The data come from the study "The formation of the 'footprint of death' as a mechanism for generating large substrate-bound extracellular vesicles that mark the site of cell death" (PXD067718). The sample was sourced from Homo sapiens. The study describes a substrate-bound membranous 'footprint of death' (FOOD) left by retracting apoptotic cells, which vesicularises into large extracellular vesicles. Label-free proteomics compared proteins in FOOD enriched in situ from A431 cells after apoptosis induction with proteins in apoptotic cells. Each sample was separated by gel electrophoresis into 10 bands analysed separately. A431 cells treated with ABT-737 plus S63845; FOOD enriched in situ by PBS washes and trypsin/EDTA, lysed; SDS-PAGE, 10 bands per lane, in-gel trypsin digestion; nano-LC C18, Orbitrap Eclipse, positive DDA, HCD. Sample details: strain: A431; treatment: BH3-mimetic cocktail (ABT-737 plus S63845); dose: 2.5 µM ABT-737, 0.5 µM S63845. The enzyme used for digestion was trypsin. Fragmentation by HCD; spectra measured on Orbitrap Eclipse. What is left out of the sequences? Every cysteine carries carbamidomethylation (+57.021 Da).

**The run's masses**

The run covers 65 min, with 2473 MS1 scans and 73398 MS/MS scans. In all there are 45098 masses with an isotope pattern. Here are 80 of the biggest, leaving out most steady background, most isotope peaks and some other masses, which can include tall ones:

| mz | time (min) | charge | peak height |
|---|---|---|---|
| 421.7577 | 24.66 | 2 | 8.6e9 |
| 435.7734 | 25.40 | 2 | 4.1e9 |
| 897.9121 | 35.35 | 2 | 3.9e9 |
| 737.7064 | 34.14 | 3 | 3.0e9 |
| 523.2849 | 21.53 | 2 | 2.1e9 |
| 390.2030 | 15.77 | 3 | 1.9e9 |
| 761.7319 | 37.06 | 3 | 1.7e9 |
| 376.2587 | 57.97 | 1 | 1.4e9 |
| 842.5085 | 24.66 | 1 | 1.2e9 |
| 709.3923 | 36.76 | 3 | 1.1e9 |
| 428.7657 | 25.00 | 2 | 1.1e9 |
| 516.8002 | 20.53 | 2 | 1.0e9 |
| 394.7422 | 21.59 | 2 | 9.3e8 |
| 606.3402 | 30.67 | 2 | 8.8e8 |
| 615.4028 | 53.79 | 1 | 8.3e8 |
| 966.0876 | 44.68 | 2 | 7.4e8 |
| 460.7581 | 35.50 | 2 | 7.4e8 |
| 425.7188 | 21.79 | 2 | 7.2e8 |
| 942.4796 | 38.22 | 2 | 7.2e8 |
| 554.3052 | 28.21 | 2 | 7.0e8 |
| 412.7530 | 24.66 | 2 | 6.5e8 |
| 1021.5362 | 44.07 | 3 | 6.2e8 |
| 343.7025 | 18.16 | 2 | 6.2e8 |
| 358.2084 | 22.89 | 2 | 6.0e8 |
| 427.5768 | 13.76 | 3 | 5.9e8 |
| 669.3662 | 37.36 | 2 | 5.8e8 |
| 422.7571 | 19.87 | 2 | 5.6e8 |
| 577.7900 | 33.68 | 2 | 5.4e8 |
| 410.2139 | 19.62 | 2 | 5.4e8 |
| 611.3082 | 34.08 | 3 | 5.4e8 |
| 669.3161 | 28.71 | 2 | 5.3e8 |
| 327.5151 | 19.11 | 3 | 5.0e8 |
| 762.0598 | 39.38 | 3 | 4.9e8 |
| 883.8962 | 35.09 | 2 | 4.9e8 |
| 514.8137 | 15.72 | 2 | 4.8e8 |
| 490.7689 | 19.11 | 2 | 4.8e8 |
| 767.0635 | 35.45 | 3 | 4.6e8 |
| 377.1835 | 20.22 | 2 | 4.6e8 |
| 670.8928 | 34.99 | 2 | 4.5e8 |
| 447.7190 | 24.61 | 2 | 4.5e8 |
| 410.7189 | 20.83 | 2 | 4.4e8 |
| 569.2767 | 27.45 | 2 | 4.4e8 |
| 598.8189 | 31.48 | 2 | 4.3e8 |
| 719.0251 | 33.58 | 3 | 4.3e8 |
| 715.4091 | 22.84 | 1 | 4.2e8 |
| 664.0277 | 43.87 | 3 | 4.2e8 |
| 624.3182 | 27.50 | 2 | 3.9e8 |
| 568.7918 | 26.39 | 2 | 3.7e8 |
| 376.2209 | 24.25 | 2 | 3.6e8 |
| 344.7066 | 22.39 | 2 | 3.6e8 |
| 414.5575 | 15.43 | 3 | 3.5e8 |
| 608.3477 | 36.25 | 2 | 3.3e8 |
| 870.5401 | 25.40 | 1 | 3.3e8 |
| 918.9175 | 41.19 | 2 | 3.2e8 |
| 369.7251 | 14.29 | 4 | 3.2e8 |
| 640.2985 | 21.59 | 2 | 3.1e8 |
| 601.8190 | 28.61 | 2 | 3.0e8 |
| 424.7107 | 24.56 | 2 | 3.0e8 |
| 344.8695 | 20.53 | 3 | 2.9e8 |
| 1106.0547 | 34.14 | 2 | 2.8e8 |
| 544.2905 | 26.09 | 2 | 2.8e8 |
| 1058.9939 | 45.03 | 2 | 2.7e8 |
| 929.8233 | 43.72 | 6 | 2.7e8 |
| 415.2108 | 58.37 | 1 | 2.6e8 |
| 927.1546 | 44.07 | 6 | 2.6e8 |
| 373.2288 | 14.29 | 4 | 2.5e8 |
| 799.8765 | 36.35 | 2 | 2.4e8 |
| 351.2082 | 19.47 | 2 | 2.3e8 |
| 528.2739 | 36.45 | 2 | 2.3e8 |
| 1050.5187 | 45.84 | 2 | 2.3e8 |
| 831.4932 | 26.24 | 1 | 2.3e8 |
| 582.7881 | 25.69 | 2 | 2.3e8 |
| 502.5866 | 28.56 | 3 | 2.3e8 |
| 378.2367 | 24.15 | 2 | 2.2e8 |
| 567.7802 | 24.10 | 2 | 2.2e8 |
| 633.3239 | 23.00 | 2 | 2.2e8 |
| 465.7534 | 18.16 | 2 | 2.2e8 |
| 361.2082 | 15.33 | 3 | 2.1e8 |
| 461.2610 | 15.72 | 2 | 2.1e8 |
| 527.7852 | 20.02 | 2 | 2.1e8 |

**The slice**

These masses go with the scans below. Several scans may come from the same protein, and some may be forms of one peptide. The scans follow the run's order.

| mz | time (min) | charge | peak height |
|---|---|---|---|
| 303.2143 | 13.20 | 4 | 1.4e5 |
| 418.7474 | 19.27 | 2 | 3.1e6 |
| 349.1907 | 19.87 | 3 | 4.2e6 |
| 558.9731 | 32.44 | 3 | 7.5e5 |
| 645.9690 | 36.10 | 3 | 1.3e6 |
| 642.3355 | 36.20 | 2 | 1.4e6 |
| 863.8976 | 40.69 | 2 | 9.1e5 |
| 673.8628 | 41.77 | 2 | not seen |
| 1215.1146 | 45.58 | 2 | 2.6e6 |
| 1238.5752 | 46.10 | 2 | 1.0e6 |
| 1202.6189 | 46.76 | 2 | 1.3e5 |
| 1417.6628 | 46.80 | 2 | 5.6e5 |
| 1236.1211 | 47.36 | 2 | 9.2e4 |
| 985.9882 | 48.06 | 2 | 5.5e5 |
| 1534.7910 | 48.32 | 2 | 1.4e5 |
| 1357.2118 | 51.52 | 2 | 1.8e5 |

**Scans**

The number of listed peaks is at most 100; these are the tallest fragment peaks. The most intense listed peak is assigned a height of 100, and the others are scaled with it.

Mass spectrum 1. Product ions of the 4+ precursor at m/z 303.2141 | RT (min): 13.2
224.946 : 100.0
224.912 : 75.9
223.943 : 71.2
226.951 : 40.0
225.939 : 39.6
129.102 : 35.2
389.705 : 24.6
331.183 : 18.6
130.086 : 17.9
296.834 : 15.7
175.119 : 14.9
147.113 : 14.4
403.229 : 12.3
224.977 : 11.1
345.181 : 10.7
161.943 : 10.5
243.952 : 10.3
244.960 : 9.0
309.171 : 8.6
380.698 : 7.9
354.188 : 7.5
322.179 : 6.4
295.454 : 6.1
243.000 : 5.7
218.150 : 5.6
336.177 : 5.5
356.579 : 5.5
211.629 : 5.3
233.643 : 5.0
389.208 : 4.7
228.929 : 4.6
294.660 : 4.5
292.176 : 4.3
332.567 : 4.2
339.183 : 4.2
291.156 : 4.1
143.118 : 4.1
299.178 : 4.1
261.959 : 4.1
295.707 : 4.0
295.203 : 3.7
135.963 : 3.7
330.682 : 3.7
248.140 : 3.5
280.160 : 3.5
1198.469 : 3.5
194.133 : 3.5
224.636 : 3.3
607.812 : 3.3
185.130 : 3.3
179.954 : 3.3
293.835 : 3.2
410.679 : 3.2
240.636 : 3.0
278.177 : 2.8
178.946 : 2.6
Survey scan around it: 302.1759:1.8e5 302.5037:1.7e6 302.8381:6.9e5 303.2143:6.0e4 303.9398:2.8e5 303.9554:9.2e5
Peaks accounted for: no assignments
Candidate: unknown

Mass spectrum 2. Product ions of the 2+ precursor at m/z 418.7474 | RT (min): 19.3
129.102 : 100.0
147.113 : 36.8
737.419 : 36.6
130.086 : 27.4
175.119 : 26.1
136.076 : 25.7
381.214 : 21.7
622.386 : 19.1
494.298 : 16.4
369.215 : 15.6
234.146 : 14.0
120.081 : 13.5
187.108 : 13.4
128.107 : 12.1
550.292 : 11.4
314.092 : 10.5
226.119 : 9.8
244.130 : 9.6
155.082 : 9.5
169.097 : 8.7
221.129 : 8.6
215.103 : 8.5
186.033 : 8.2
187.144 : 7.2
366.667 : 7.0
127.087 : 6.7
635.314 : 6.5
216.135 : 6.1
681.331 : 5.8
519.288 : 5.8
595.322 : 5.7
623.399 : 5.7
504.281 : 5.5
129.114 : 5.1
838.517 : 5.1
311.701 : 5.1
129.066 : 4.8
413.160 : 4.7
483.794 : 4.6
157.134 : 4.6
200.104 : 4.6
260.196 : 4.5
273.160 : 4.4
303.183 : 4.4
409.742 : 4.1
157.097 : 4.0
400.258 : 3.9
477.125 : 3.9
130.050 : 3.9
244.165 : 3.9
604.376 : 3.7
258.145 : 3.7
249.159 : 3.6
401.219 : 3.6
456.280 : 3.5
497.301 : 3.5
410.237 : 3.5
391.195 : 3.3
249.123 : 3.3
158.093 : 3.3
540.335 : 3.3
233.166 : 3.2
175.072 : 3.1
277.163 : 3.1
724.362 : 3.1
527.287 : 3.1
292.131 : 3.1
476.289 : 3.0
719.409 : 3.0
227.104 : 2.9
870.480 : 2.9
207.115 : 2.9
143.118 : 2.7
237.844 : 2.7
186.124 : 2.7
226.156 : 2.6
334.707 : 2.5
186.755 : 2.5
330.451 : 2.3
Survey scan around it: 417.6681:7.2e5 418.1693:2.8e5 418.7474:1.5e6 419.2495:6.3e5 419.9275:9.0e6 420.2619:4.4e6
Peaks accounted for:
* 147.11 = y1
* 234.15 = y2
* 381.21 = y3
* 494.30 = y4
* 622.39 = y5
* 311.70 = y5++
* 737.42 = y6
* 369.22 = y6++
* 215.10 = b2
* 456.28 = b4
* 129.10 = y1-H2O
* 130.09 = y1-NH3
* 216.14 = y2-H2O
* 476.29 = y4-H2O
* 604.38 = y5-H2O
* 303.18 = y5-NH3++
* 719.41 = y6-H2O
* 187.11 = a2
* 409.74 = parent-H2O++
* 410.24 = parent-NH3++
* 504.28 = DKIF internal
* 120.08 = imm. F
Candidate: VDKIFSK (confident)

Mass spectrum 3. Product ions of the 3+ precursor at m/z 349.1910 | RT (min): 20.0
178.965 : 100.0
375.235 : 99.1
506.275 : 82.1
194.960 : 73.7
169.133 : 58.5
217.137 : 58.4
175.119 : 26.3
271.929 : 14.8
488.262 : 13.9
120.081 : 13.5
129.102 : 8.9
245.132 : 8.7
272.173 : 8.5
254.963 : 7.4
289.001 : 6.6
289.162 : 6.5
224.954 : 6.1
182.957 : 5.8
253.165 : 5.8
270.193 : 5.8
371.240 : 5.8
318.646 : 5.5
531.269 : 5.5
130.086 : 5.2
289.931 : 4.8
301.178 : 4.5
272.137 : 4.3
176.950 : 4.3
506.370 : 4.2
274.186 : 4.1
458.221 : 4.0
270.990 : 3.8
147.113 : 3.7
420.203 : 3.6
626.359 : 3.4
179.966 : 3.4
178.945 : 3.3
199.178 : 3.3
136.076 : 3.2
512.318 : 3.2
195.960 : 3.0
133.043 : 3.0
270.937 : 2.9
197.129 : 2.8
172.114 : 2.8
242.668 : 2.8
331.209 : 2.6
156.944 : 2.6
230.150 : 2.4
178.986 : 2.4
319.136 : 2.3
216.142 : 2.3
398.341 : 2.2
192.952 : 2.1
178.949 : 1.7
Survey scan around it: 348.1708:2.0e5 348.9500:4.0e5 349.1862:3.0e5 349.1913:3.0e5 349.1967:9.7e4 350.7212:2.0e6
Peaks accounted for:
* 175.12 = y1
* 289.16 = y2
* 420.20 = y3
* 270.19 = b2
* 512.32 = b4
* 626.36 = b5
* 272.14 = y2-NH3
* 458.22 = y7-NH3++
* 253.17 = b2-NH3
Candidate: IRIENMNR (probable)

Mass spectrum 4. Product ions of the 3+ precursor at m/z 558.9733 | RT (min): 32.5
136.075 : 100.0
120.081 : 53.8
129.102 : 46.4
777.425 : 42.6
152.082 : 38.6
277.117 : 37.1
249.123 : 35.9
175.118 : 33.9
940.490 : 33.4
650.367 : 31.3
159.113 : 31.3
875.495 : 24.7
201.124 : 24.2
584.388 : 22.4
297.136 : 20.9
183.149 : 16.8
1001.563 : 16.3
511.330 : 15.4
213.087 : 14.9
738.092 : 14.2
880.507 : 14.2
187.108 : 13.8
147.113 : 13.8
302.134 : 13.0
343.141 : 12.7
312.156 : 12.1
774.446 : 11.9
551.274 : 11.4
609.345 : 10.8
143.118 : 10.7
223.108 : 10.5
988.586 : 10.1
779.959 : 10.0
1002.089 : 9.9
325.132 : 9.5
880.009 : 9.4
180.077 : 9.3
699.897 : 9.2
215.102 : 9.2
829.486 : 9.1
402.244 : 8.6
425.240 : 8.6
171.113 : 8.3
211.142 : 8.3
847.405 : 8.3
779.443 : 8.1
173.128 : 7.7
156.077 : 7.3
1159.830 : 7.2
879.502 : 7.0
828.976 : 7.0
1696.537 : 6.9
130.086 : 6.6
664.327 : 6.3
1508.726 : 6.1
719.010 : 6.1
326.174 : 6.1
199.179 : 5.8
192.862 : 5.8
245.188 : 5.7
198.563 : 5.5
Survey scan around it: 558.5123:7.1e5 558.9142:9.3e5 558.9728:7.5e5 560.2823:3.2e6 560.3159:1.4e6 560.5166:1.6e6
Peaks accounted for:
* 175.12 = y1
* 774.45 = y7
* 875.50 = y8
* 988.59 = y9
* 650.37 = y12++
* 699.90 = y13++
* 277.12 = b2
* 249.12 = a2
* 312.16 = VPD internal
* 425.24 = PDVL internal
* 120.08 = imm. F
Candidate: FEVPDVLTSKPSTVR (probable)

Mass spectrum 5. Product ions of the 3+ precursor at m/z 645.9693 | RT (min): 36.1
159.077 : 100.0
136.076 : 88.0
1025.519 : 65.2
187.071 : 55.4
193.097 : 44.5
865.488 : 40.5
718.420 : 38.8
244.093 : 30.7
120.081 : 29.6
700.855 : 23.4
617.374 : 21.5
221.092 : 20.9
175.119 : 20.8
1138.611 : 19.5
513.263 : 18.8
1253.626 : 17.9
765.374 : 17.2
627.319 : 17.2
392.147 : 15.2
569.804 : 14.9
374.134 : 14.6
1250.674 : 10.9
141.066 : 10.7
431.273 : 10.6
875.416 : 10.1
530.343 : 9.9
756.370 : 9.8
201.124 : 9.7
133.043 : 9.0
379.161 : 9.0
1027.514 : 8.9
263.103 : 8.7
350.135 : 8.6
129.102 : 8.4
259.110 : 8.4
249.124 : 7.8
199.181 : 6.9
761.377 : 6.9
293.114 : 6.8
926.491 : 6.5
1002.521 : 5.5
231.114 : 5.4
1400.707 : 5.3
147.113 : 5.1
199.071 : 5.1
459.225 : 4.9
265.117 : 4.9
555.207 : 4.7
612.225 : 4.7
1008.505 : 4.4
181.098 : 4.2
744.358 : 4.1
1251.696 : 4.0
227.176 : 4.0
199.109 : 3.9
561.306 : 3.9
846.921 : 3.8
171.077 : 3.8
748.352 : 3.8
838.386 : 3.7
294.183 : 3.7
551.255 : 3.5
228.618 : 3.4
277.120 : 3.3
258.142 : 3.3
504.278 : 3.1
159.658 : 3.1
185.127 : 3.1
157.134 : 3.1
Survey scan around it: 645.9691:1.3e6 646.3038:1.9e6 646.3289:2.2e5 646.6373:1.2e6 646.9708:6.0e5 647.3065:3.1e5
Peaks accounted for:
* 175.12 = y1
* 431.27 = y3
* 530.34 = y4
* 617.37 = y5
* 718.42 = y6
* 865.49 = y7
* 1025.52 = y8
* 513.26 = y8++
* 1138.61 = y9
* 569.80 = y9++
* 1253.63 = y10
* 627.32 = y10++
* 1400.71 = y11
* 700.86 = y11++
* 765.37 = y12++
* 875.42 = y14++
* 187.07 = b2
* 244.09 = b3
* 756.37 = y12-H2O++
* 838.39 = y13-NH3++
* 159.08 = a2
* 193.10 = GY-CO internal
* 221.09 = GY internal
* 231.11 = FT-H2O internal
* 249.12 = FT internal
* 263.10 = FD internal
* 265.12 = YE-CO internal
* 277.12 = EF internal
* 293.11 = YE internal
* 350.14 = GYE internal
* 374.13 = EFD-H2O internal
* 392.15 = EFD internal
* 555.21 = YEFD internal
* 120.08 = imm. F
* 133.04 = imm. C(cam)
* 136.08 = imm. Y
Candidate: DAGYEFDICFTSVQKR (confident)

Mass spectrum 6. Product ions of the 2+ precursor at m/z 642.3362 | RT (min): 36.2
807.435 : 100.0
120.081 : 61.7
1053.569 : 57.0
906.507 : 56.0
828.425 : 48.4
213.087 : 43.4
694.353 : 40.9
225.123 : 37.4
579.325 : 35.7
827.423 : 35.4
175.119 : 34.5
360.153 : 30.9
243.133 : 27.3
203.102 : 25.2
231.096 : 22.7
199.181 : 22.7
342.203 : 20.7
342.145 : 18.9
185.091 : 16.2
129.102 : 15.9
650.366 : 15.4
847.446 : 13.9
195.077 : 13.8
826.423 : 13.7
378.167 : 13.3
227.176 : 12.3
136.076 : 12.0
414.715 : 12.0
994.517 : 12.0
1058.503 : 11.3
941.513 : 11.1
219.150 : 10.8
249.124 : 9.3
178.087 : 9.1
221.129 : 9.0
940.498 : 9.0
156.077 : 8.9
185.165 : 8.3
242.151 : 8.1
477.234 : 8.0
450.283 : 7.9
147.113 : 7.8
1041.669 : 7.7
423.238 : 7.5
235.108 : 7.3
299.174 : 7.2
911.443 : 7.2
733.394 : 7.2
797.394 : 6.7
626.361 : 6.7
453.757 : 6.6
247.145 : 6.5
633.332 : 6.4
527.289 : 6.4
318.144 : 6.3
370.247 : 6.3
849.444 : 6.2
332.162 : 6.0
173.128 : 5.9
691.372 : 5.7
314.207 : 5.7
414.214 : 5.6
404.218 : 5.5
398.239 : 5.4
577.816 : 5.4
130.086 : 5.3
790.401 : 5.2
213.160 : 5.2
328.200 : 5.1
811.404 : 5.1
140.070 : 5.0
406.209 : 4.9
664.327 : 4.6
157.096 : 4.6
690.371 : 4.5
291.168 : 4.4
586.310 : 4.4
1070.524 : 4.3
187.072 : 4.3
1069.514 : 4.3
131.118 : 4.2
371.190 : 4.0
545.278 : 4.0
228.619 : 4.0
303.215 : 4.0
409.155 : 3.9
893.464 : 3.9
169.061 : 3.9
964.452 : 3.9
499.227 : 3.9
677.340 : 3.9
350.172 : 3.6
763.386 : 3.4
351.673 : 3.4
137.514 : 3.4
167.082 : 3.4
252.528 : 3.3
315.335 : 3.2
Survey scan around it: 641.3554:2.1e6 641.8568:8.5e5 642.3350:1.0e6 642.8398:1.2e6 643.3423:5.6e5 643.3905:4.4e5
Peaks accounted for:
* 175.12 = y1
* 303.22 = y2
* 450.28 = y3
* 579.33 = y4
* 694.35 = y5
* 807.44 = y6
* 404.22 = y6++
* 906.51 = y7
* 453.76 = y7++
* 1053.57 = y8
* 527.29 = y8++
* 577.82 = y9++
* 231.10 = b2
* 378.17 = b3
* 477.23 = b4
* 790.40 = y6-NH3
* 213.09 = b2-H2O
* 360.15 = b3-H2O
* 203.10 = a2
* 350.17 = a3
* 633.33 = parent-H2O++
* 185.17 = VL-CO internal
* 213.16 = VL internal
* 219.15 = FV-CO internal
* 221.13 = TF-CO internal
* 247.15 = FV internal
* 249.12 = TF internal
* 120.08 = imm. F
Candidate: [Acetyl]-STFVLDEFKR (probable)

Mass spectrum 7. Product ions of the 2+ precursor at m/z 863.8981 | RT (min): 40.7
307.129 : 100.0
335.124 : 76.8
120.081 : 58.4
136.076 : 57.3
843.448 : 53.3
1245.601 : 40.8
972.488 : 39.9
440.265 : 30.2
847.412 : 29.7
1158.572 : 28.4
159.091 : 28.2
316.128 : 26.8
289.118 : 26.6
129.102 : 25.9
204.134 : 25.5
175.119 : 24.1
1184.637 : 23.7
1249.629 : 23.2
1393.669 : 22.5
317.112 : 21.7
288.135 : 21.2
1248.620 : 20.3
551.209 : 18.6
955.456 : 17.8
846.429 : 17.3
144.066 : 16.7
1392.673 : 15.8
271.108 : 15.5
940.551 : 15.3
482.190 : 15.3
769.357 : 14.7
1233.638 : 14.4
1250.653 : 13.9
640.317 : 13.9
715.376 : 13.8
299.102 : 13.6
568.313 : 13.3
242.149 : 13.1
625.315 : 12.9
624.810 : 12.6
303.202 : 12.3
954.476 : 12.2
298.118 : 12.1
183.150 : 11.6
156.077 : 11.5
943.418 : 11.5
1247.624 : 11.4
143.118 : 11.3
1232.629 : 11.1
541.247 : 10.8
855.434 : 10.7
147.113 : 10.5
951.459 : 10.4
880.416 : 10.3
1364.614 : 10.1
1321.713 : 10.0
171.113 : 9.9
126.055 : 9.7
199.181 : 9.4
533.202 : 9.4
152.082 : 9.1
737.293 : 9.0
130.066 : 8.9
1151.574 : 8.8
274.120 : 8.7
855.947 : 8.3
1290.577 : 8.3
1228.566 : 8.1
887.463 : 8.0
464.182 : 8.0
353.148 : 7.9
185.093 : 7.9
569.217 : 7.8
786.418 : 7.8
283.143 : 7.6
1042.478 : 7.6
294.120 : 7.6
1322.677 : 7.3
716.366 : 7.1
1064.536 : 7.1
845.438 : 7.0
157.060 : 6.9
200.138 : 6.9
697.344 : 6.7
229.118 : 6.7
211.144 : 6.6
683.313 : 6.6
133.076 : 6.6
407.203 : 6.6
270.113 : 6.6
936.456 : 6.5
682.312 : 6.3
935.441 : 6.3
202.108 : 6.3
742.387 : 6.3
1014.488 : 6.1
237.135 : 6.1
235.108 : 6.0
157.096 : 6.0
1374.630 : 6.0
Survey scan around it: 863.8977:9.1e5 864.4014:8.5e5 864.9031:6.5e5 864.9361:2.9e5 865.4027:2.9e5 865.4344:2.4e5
Peaks accounted for:
* 147.11 = y1
* 204.13 = y2
* 303.20 = y3
* 440.27 = y4
* 568.31 = y5
* 715.38 = y6
* 786.42 = y7
* 843.45 = y8
* 972.49 = y9
* 1158.57 = y10
* 1245.60 = y11
* 1392.67 = y12
* 335.12 = b2
* 482.19 = b3
* 569.22 = b4
* 129.10 = y1-H2O
* 954.48 = y9-H2O
* 955.46 = y9-NH3
* 1228.57 = y11-NH3
* 769.36 = y13-H2O++
* 317.11 = b2-H2O
* 464.18 = b3-H2O
* 551.21 = b4-H2O
* 737.29 = b5-H2O
* 144.07 = a1
* 307.13 = a2
* 157.10 = VG internal
* 235.11 = FS internal
* 237.14 = HV internal
* 274.12 = SW internal
* 288.14 = WE-CO internal
* 298.12 = WE-H2O internal
* 316.13 = WE internal
* 120.08 = imm. F
* 136.08 = imm. Y
* 159.09 = imm. W
* 1393.67 = y12 13C
Candidate: [Acetyl]-EYFSWEGAFQHVGK (likely)

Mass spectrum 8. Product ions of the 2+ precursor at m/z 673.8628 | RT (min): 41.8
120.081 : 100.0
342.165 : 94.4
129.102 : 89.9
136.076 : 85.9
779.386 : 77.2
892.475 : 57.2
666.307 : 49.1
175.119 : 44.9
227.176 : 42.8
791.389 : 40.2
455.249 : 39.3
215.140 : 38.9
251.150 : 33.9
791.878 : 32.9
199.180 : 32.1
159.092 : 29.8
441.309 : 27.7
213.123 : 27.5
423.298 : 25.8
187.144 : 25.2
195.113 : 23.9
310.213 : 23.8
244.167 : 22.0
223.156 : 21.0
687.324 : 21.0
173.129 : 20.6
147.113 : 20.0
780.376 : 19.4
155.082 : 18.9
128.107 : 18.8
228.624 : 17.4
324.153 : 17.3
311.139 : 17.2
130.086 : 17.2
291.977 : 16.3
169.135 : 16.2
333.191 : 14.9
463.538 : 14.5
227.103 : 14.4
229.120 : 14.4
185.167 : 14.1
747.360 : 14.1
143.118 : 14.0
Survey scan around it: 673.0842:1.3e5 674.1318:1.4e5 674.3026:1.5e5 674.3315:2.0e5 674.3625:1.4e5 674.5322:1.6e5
Peaks accounted for:
* 175.12 = y1
* 666.31 = y6
* 779.39 = y7
* 892.48 = y8
* 213.12 = b2
* 342.17 = b3
* 455.25 = b4
* 195.11 = b2-H2O
* 324.15 = b3-H2O
* 128.11 = a1
* 441.31 = LILT internal
Candidate: [Acetyl]-LGELILTSESSR (probable)

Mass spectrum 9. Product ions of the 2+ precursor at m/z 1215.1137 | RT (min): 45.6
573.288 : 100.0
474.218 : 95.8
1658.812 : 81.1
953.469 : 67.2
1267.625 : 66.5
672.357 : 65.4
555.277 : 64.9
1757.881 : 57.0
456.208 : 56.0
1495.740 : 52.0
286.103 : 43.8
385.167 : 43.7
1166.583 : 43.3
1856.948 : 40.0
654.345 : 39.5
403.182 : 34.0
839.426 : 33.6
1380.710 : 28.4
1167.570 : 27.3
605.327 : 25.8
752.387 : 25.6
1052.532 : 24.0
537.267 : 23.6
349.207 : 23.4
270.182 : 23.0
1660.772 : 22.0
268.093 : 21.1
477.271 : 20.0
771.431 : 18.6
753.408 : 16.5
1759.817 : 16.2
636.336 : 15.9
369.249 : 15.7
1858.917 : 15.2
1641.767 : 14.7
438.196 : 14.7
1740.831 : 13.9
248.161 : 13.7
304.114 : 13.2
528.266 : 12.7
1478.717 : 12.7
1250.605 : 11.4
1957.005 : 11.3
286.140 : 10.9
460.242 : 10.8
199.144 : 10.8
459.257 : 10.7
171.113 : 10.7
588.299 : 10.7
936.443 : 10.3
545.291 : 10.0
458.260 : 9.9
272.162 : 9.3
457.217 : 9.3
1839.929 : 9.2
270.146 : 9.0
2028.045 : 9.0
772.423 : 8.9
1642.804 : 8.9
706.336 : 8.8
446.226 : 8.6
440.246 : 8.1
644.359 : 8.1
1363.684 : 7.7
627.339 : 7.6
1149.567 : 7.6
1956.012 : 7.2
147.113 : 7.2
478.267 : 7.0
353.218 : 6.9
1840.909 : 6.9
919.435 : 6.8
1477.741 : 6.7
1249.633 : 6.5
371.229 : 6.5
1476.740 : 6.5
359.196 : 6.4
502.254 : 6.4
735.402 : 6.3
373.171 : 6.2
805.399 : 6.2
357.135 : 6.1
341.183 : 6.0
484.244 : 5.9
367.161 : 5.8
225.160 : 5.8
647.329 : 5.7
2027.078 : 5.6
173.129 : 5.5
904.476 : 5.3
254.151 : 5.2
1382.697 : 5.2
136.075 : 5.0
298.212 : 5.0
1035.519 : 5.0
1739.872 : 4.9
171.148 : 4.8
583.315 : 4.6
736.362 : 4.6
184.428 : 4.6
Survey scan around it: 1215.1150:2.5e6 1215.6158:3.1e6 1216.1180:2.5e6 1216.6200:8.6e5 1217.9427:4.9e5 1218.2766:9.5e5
Peaks accounted for:
* 147.11 = y1
* 248.16 = y2
* 349.21 = y3
* 477.27 = y4
* 605.33 = y5
* 752.39 = y6
* 839.43 = y7
* 953.47 = y8
* 1052.53 = y9
* 1166.58 = y10
* 1267.63 = y11
* 1380.71 = y12
* 1495.74 = y13
* 1658.81 = y14
* 1757.88 = y15
* 1856.95 = y16
* 1956.01 = y17
* 304.11 = b3
* 403.18 = b4
* 474.22 = b5
* 573.29 = b6
* 672.36 = b7
* 771.43 = b8
* 1476.74 = b14
* 459.26 = y4-H2O
* 460.24 = y4-NH3
* 588.30 = y5-NH3
* 936.44 = y8-NH3
* 1035.52 = y9-NH3
* 1149.57 = y10-NH3
* 1249.63 = y11-H2O
* 1250.61 = y11-NH3
* 1363.68 = y12-NH3
* 1477.74 = y13-H2O
* 1478.72 = y13-NH3
* 1641.77 = y14-NH3
* 1739.87 = y15-H2O
* 1740.83 = y15-NH3
* 1839.93 = y16-NH3
* 286.10 = b3-H2O
* 385.17 = b4-H2O
* 456.21 = b5-H2O
* 555.28 = b6-H2O
* 654.35 = b7-H2O
* 753.41 = b8-H2O
* 446.23 = a5
* 545.29 = a6
* 644.36 = a7
* 171.11 = VA internal
* 171.15 = VV-CO internal
* 199.14 = VV internal
* 254.15 = TVA-H2O internal
* 270.18 = VAV internal
* 272.16 = TVA internal
* 298.21 = VVV internal
* 359.20 = STVA internal
* 369.25 = VAVV internal
* 371.23 = TVAV internal
* 136.08 = imm. Y
* 1957.01 = y17 13C
Candidate: DSTVAVVVYDITNVNSFQQTTK (confident)

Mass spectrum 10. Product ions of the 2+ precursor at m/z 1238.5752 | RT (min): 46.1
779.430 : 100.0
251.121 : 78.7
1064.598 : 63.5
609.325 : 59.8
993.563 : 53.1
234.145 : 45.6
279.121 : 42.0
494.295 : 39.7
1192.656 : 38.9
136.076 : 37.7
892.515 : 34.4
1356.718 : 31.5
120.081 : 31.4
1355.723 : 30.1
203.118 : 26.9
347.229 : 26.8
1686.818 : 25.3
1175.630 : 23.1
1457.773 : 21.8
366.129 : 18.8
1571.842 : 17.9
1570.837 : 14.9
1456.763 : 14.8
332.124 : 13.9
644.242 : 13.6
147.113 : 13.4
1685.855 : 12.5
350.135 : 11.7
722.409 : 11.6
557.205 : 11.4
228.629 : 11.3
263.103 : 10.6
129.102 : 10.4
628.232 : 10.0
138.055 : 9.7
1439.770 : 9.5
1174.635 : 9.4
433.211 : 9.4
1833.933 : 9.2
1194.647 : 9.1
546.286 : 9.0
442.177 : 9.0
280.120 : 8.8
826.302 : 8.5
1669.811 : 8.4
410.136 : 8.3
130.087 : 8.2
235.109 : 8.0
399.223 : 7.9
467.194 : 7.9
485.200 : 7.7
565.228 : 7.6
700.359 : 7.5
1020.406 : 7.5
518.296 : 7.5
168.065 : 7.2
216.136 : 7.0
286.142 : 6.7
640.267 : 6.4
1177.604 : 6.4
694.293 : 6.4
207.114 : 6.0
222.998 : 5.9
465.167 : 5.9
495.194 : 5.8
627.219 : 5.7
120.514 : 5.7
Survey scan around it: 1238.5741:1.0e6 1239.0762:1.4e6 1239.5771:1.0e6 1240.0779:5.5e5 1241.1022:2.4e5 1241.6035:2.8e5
Peaks accounted for:
* 147.11 = y1
* 234.15 = y2
* 347.23 = y3
* 494.30 = y4
* 609.33 = y5
* 722.41 = y6
* 779.43 = y7
* 892.52 = y8
* 993.56 = y9
* 1064.60 = y10
* 1192.66 = y11
* 1355.72 = y12
* 1456.76 = y13
* 1685.86 = y15
* 279.12 = b2
* 442.18 = b3
* 557.21 = b4
* 644.24 = b5
* 129.10 = y1-H2O
* 130.09 = y1-NH3
* 216.14 = y2-H2O
* 1174.64 = y11-H2O
* 1175.63 = y11-NH3
* 251.12 = a2
* 207.11 = SF-CO internal
* 235.11 = SF internal
* 263.10 = FD internal
* 286.14 = GID internal
* 332.12 = DSF-H2O internal
* 350.14 = DSF internal
* 366.13 = YDS internal
* 399.22 = IGID internal
* 410.14 = MYD internal
* 433.21 = GIDF internal
* 120.08 = imm. F
* 136.08 = imm. Y
* 1356.72 = y12 13C
* 1457.77 = y13 13C
Candidate: FMYDSFDNTYQATIGIDFLSK (confident)

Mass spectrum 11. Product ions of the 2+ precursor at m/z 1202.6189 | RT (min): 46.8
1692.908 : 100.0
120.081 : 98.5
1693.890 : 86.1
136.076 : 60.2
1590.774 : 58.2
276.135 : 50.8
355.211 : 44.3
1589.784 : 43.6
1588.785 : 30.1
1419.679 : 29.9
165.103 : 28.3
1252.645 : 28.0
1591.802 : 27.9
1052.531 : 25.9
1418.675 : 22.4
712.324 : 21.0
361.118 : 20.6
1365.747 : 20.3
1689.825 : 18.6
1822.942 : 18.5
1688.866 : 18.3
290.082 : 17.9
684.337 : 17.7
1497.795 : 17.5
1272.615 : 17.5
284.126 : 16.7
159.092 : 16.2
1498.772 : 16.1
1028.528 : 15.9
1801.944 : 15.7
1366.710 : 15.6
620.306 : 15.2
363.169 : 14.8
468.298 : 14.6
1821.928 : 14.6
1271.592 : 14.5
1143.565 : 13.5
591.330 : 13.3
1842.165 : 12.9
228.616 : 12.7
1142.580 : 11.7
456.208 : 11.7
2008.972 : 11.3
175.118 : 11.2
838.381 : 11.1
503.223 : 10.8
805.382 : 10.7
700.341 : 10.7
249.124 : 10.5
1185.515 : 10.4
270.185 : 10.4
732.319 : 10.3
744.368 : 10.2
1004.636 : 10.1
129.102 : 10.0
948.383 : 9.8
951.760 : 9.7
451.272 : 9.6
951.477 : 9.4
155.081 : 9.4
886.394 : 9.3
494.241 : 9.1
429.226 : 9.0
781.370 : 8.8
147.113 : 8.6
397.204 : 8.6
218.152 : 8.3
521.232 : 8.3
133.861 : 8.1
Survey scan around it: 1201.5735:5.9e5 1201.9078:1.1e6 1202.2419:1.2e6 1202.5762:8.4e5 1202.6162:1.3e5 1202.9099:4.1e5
Peaks accounted for:
* 175.12 = y1
* 1052.53 = y9
* 1252.65 = y11
* 1821.93 = y16
* 397.20 = b4
* 712.32 = b6
* 1591.80 = b15-H2O
* 136.08 = imm. Y
* 159.09 = imm. W
* 1822.94 = y16 13C
Candidate: LGPEWEPMVLSLGLSQTDIYR (probable)

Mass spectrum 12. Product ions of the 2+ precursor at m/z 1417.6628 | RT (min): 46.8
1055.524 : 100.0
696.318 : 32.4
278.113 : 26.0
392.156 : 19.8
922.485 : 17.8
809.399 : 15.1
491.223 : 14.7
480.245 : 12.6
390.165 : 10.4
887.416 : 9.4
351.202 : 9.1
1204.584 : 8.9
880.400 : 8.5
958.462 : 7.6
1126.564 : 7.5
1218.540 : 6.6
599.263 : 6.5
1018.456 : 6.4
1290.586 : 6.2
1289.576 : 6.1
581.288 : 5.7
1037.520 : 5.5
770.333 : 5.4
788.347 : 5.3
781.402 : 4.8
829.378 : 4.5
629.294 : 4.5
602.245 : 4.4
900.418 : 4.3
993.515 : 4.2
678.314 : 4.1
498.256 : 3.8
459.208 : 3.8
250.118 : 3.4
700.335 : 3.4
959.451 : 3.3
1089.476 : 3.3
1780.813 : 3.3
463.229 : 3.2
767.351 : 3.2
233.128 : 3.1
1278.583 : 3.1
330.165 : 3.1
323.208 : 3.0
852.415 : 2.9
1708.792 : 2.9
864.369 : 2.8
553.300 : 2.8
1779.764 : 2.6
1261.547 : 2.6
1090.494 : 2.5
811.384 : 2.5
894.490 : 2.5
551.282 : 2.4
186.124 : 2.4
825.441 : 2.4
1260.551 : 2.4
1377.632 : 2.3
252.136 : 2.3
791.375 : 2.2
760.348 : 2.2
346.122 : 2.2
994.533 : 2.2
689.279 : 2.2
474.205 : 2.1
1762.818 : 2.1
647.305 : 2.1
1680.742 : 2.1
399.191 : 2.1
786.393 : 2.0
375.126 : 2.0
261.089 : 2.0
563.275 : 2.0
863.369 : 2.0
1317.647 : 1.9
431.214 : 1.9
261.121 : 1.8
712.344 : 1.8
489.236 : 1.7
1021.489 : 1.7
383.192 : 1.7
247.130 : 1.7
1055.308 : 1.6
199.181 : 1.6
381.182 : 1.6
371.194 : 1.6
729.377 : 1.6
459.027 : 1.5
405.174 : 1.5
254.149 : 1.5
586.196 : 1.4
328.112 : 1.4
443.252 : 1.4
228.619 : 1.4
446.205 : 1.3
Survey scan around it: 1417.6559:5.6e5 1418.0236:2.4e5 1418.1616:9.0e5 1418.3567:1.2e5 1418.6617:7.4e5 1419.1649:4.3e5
Peaks accounted for:
* 247.13 = y2
* 958.46 = y9
* 1055.52 = y10
* 1126.56 = y11
* 278.11 = b2
* 392.16 = b3
* 491.22 = b4
* 880.40 = b7
* 1278.58 = b11
* 1377.63 = b12
* 1779.76 = b16
* 786.39 = y7-H2O
* 1037.52 = y10-H2O
* 261.09 = b2-NH3
* 375.13 = b3-NH3
* 474.21 = b4-NH3
* 863.37 = b7-NH3
* 1260.55 = b11-H2O
* 1261.55 = b11-NH3
* 250.12 = a2
* 463.23 = a4
* 233.13 = PY-CO internal
* 252.14 = PPG internal
* 254.15 = PGV internal
* 261.12 = PY internal
* 328.11 = ETD-H2O internal
* 330.17 = VET internal
* 346.12 = ETD internal
* 351.20 = PPGV internal
* 383.19 = PGVE internal
* 390.17 = PYE internal
* 443.25 = TDLI internal
* 459.21 = ETDL internal
* 480.25 = PPGVE internal
* 489.24 = VPYE internal
* 498.26 = PDSVV internal
* 599.26 = PGVETD internal
* 602.25 = PYEPD internal
* 629.29 = PDSVVM internal
* 689.28 = PYEPDS internal
Candidate: NYNVPYEPDSVVMAEAPPGVETDLID (probable)

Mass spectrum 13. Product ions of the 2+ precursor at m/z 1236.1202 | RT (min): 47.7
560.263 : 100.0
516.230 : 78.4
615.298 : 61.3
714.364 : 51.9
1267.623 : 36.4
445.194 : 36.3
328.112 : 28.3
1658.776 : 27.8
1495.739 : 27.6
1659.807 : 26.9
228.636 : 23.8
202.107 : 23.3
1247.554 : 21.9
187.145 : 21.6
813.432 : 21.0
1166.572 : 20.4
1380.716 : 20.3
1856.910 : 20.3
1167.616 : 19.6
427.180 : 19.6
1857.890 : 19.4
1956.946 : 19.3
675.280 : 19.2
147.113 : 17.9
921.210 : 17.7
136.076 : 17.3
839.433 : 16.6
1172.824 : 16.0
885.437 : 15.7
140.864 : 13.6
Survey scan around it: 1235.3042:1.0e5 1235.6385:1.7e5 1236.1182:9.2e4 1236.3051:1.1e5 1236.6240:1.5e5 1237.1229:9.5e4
Relative to scan 9, the neutral mass is about 42.01 Da heavier. Shared peaks include that scan's y1, y7, y10, y11, y12, y13, y14 and y16. Moved by the same mass: that scan's b4 to 445.19, b5 to 516.23, b6 to 615.30, b7 to 714.36, b8 to 813.43.
Peaks accounted for:
* 147.11 = y1
* 839.43 = y7
* 1166.57 = y10
* 1267.62 = y11
* 1380.72 = y12
* 1495.74 = y13
* 1658.78 = y14
* 1856.91 = y16
* 445.19 = b4
* 516.23 = b5
* 615.30 = b6
* 714.36 = b7
* 813.43 = b8
* 328.11 = b3-H2O
* 427.18 = b4-H2O
* 136.08 = imm. Y
Candidate: [Acetyl]-DSTVAVVVYDITNVNSFQQTTK (probable)

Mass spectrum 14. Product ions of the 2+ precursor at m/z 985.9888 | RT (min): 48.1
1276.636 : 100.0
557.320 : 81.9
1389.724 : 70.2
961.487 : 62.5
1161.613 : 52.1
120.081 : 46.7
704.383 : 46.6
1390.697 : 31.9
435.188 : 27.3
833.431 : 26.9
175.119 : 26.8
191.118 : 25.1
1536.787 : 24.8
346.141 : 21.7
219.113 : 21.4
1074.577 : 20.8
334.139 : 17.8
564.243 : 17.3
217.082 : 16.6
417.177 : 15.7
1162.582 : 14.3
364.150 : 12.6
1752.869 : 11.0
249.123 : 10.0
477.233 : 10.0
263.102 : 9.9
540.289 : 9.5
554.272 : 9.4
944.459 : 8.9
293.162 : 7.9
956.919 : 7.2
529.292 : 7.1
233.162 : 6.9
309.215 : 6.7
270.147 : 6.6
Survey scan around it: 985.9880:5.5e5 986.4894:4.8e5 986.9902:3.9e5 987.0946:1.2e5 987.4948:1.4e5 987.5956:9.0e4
Peaks accounted for:
* 175.12 = y1
* 557.32 = y4
* 704.38 = y5
* 833.43 = y6
* 961.49 = y7
* 1074.58 = y8
* 1161.61 = y9
* 1276.64 = y10
* 1389.72 = y11
* 1536.79 = y12
* 1752.87 = y14
* 219.11 = b2
* 334.14 = b3
* 435.19 = b4
* 540.29 = y4-NH3
* 944.46 = y7-NH3
* 417.18 = b4-H2O
* 564.24 = b5-H2O
* 191.12 = a2
* 217.08 = DT internal
* 249.12 = TF internal
* 263.10 = FD internal
* 346.14 = FDT-H2O internal
* 364.15 = FDT internal
* 477.23 = DTFL internal
* 120.08 = imm. F
Candidate: AFDTFLDSLQEFPWVR (confident)

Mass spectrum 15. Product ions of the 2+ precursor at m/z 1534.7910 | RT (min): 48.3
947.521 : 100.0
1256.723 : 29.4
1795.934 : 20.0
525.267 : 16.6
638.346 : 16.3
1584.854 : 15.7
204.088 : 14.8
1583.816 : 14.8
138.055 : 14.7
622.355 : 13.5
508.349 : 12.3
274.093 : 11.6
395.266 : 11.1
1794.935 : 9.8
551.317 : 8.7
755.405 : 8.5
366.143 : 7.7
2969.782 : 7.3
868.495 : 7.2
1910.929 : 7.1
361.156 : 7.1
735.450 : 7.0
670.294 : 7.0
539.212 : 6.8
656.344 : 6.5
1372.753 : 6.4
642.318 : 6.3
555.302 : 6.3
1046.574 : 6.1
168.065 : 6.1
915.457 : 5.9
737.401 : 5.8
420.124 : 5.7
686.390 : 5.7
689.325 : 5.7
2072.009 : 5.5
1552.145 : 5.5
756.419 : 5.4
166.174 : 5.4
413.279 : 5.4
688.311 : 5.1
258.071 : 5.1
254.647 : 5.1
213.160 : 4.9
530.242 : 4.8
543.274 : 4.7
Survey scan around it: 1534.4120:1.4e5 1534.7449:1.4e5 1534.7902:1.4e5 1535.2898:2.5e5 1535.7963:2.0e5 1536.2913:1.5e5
Peaks accounted for:
* 551.32 = y4
* 622.36 = y5
* 735.45 = y6
* 947.52 = y8
* 1046.57 = y9
* 1256.72 = y11
* 1583.82 = y14
* 1794.94 = y16
* 213.16 = b2
* 413.28 = b4
* 686.39 = b6
* 395.27 = b4-H2O
* 508.35 = b5-H2O
* 755.41 = b7-H2O
* 868.50 = b8-H2O
* 361.16 = SIC internal
* 525.27 = PDIAQ internal
* 539.21 = PNPDD internal
* 638.35 = PDIAQI internal
* 1795.93 = y16 13C
Candidate: VLLSICSLLCDPNPDDPLVPDIAQIYK (probable)

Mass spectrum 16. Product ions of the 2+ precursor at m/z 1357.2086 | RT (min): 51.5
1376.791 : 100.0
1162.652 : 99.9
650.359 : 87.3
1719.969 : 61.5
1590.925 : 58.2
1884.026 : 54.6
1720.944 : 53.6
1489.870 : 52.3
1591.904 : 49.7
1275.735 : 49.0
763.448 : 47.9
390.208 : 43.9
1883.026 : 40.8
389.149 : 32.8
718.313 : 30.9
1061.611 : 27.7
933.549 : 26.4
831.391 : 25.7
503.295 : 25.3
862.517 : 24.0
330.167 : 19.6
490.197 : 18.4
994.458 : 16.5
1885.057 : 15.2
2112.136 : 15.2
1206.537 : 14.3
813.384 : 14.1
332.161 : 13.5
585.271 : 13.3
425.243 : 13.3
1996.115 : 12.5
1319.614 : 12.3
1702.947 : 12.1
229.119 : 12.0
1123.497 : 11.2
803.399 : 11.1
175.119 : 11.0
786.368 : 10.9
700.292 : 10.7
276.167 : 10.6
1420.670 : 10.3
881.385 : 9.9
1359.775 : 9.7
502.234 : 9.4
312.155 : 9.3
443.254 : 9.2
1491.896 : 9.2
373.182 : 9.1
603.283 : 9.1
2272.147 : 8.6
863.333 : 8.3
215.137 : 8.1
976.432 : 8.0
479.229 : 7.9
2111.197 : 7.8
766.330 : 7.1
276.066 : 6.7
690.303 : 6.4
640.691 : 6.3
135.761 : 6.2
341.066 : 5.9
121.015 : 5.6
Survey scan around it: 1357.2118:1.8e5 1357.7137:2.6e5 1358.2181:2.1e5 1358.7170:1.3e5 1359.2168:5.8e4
Peaks accounted for:
* 175.12 = y1
* 276.17 = y2
* 390.21 = y3
* 503.30 = y4
* 650.36 = y5
* 763.45 = y6
* 862.52 = y7
* 933.55 = y8
* 1061.61 = y9
* 1162.65 = y10
* 1275.74 = y11
* 1376.79 = y12
* 1489.87 = y13
* 1590.93 = y14
* 1719.97 = y15
* 1883.03 = y16
* 1996.12 = y17
* 229.12 = b2
* 330.17 = b3
* 443.25 = b4
* 603.28 = b5
* 718.31 = b6
* 831.39 = b7
* 994.46 = b8
* 1123.50 = b9
* 373.18 = y3-NH3
* 1359.78 = y12-NH3
* 1702.95 = y15-NH3
* 312.16 = b3-H2O
* 425.24 = b4-H2O
* 585.27 = b5-H2O
* 700.29 = b6-H2O
* 813.38 = b7-H2O
* 1206.54 = b10-H2O
* 1319.61 = b11-H2O
* 1420.67 = b12-H2O
* 803.40 = a7
* 215.14 = TL internal
* 276.07 = CD internal
* 389.15 = LCD internal
* 490.20 = DTLC internal
* 502.23 = LCDL internal
* 1884.03 = y16 13C
Candidate: LDTLCDLYETLTITQAVIFINTR (probable)

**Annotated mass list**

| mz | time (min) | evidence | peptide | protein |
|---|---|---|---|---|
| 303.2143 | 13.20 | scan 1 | unlabelled | - |
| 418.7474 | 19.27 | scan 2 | VDKIFSK | VSNL1 |
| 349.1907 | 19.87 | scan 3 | IRIENMNR | MRPL58 |
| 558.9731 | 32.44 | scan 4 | FEVPDVLTSKPSTVR | GANC |
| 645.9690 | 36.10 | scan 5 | DAGYEFDICFTSVQKR | PGAM1 |
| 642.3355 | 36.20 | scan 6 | [Acetyl]-STFVLDEFKR | EEF1G |
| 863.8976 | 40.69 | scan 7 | [Acetyl]-EYFSWEGAFQHVGK (uncertain) | EEF1G, if the peptide is right |
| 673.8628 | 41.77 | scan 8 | [Acetyl]-LGELILTSESSR | MRPL58 |
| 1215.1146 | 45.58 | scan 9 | DSTVAVVVYDITNVNSFQQTTK | RAB6A |
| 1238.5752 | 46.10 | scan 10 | FMYDSFDNTYQATIGIDFLSK | RAB6A (or a close relative) |
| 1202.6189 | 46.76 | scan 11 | LGPEWEPMVLSLGLSQTDIYR | CRADD |
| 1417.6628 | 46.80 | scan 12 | NYNVPYEPDSVVMAEAPPGVETDLID | IST1 |
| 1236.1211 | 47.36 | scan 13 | [Acetyl]-DSTVAVVVYDITNVNSFQQTTK | RAB6A |
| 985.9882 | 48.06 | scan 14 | AFDTFLDSLQEFPWVR | CRADD |
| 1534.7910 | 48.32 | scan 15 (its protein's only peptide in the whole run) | VLLSICSLLCDPNPDDPLVPDIAQIYK | UBE2D1 (rests on one peptide) |
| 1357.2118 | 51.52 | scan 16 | LDTLCDLYETLTITQAVIFINTR | EIF4A1 (or a close relative) |

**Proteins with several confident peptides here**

- Scans 3 and 8: 2 peptides of Large ribosomal subunit protein mL62 (MRPL58, Q14197). These scans cover residues 130-141 and 178-185 of its 206 residues.
- Scans 9, 10 and 13: 2 peptides of Ras-related protein Rab-6A (RAB6A, P20340). These scans cover residues 33-53 and 85-106 of its 208 residues. 1 of the peptides could also come from a close relative.
- Scans 11 and 14: 2 peptides of Death domain-containing protein CRADD (CRADD, P78560). These scans cover residues 68-83 and 127-147 of its 199 residues.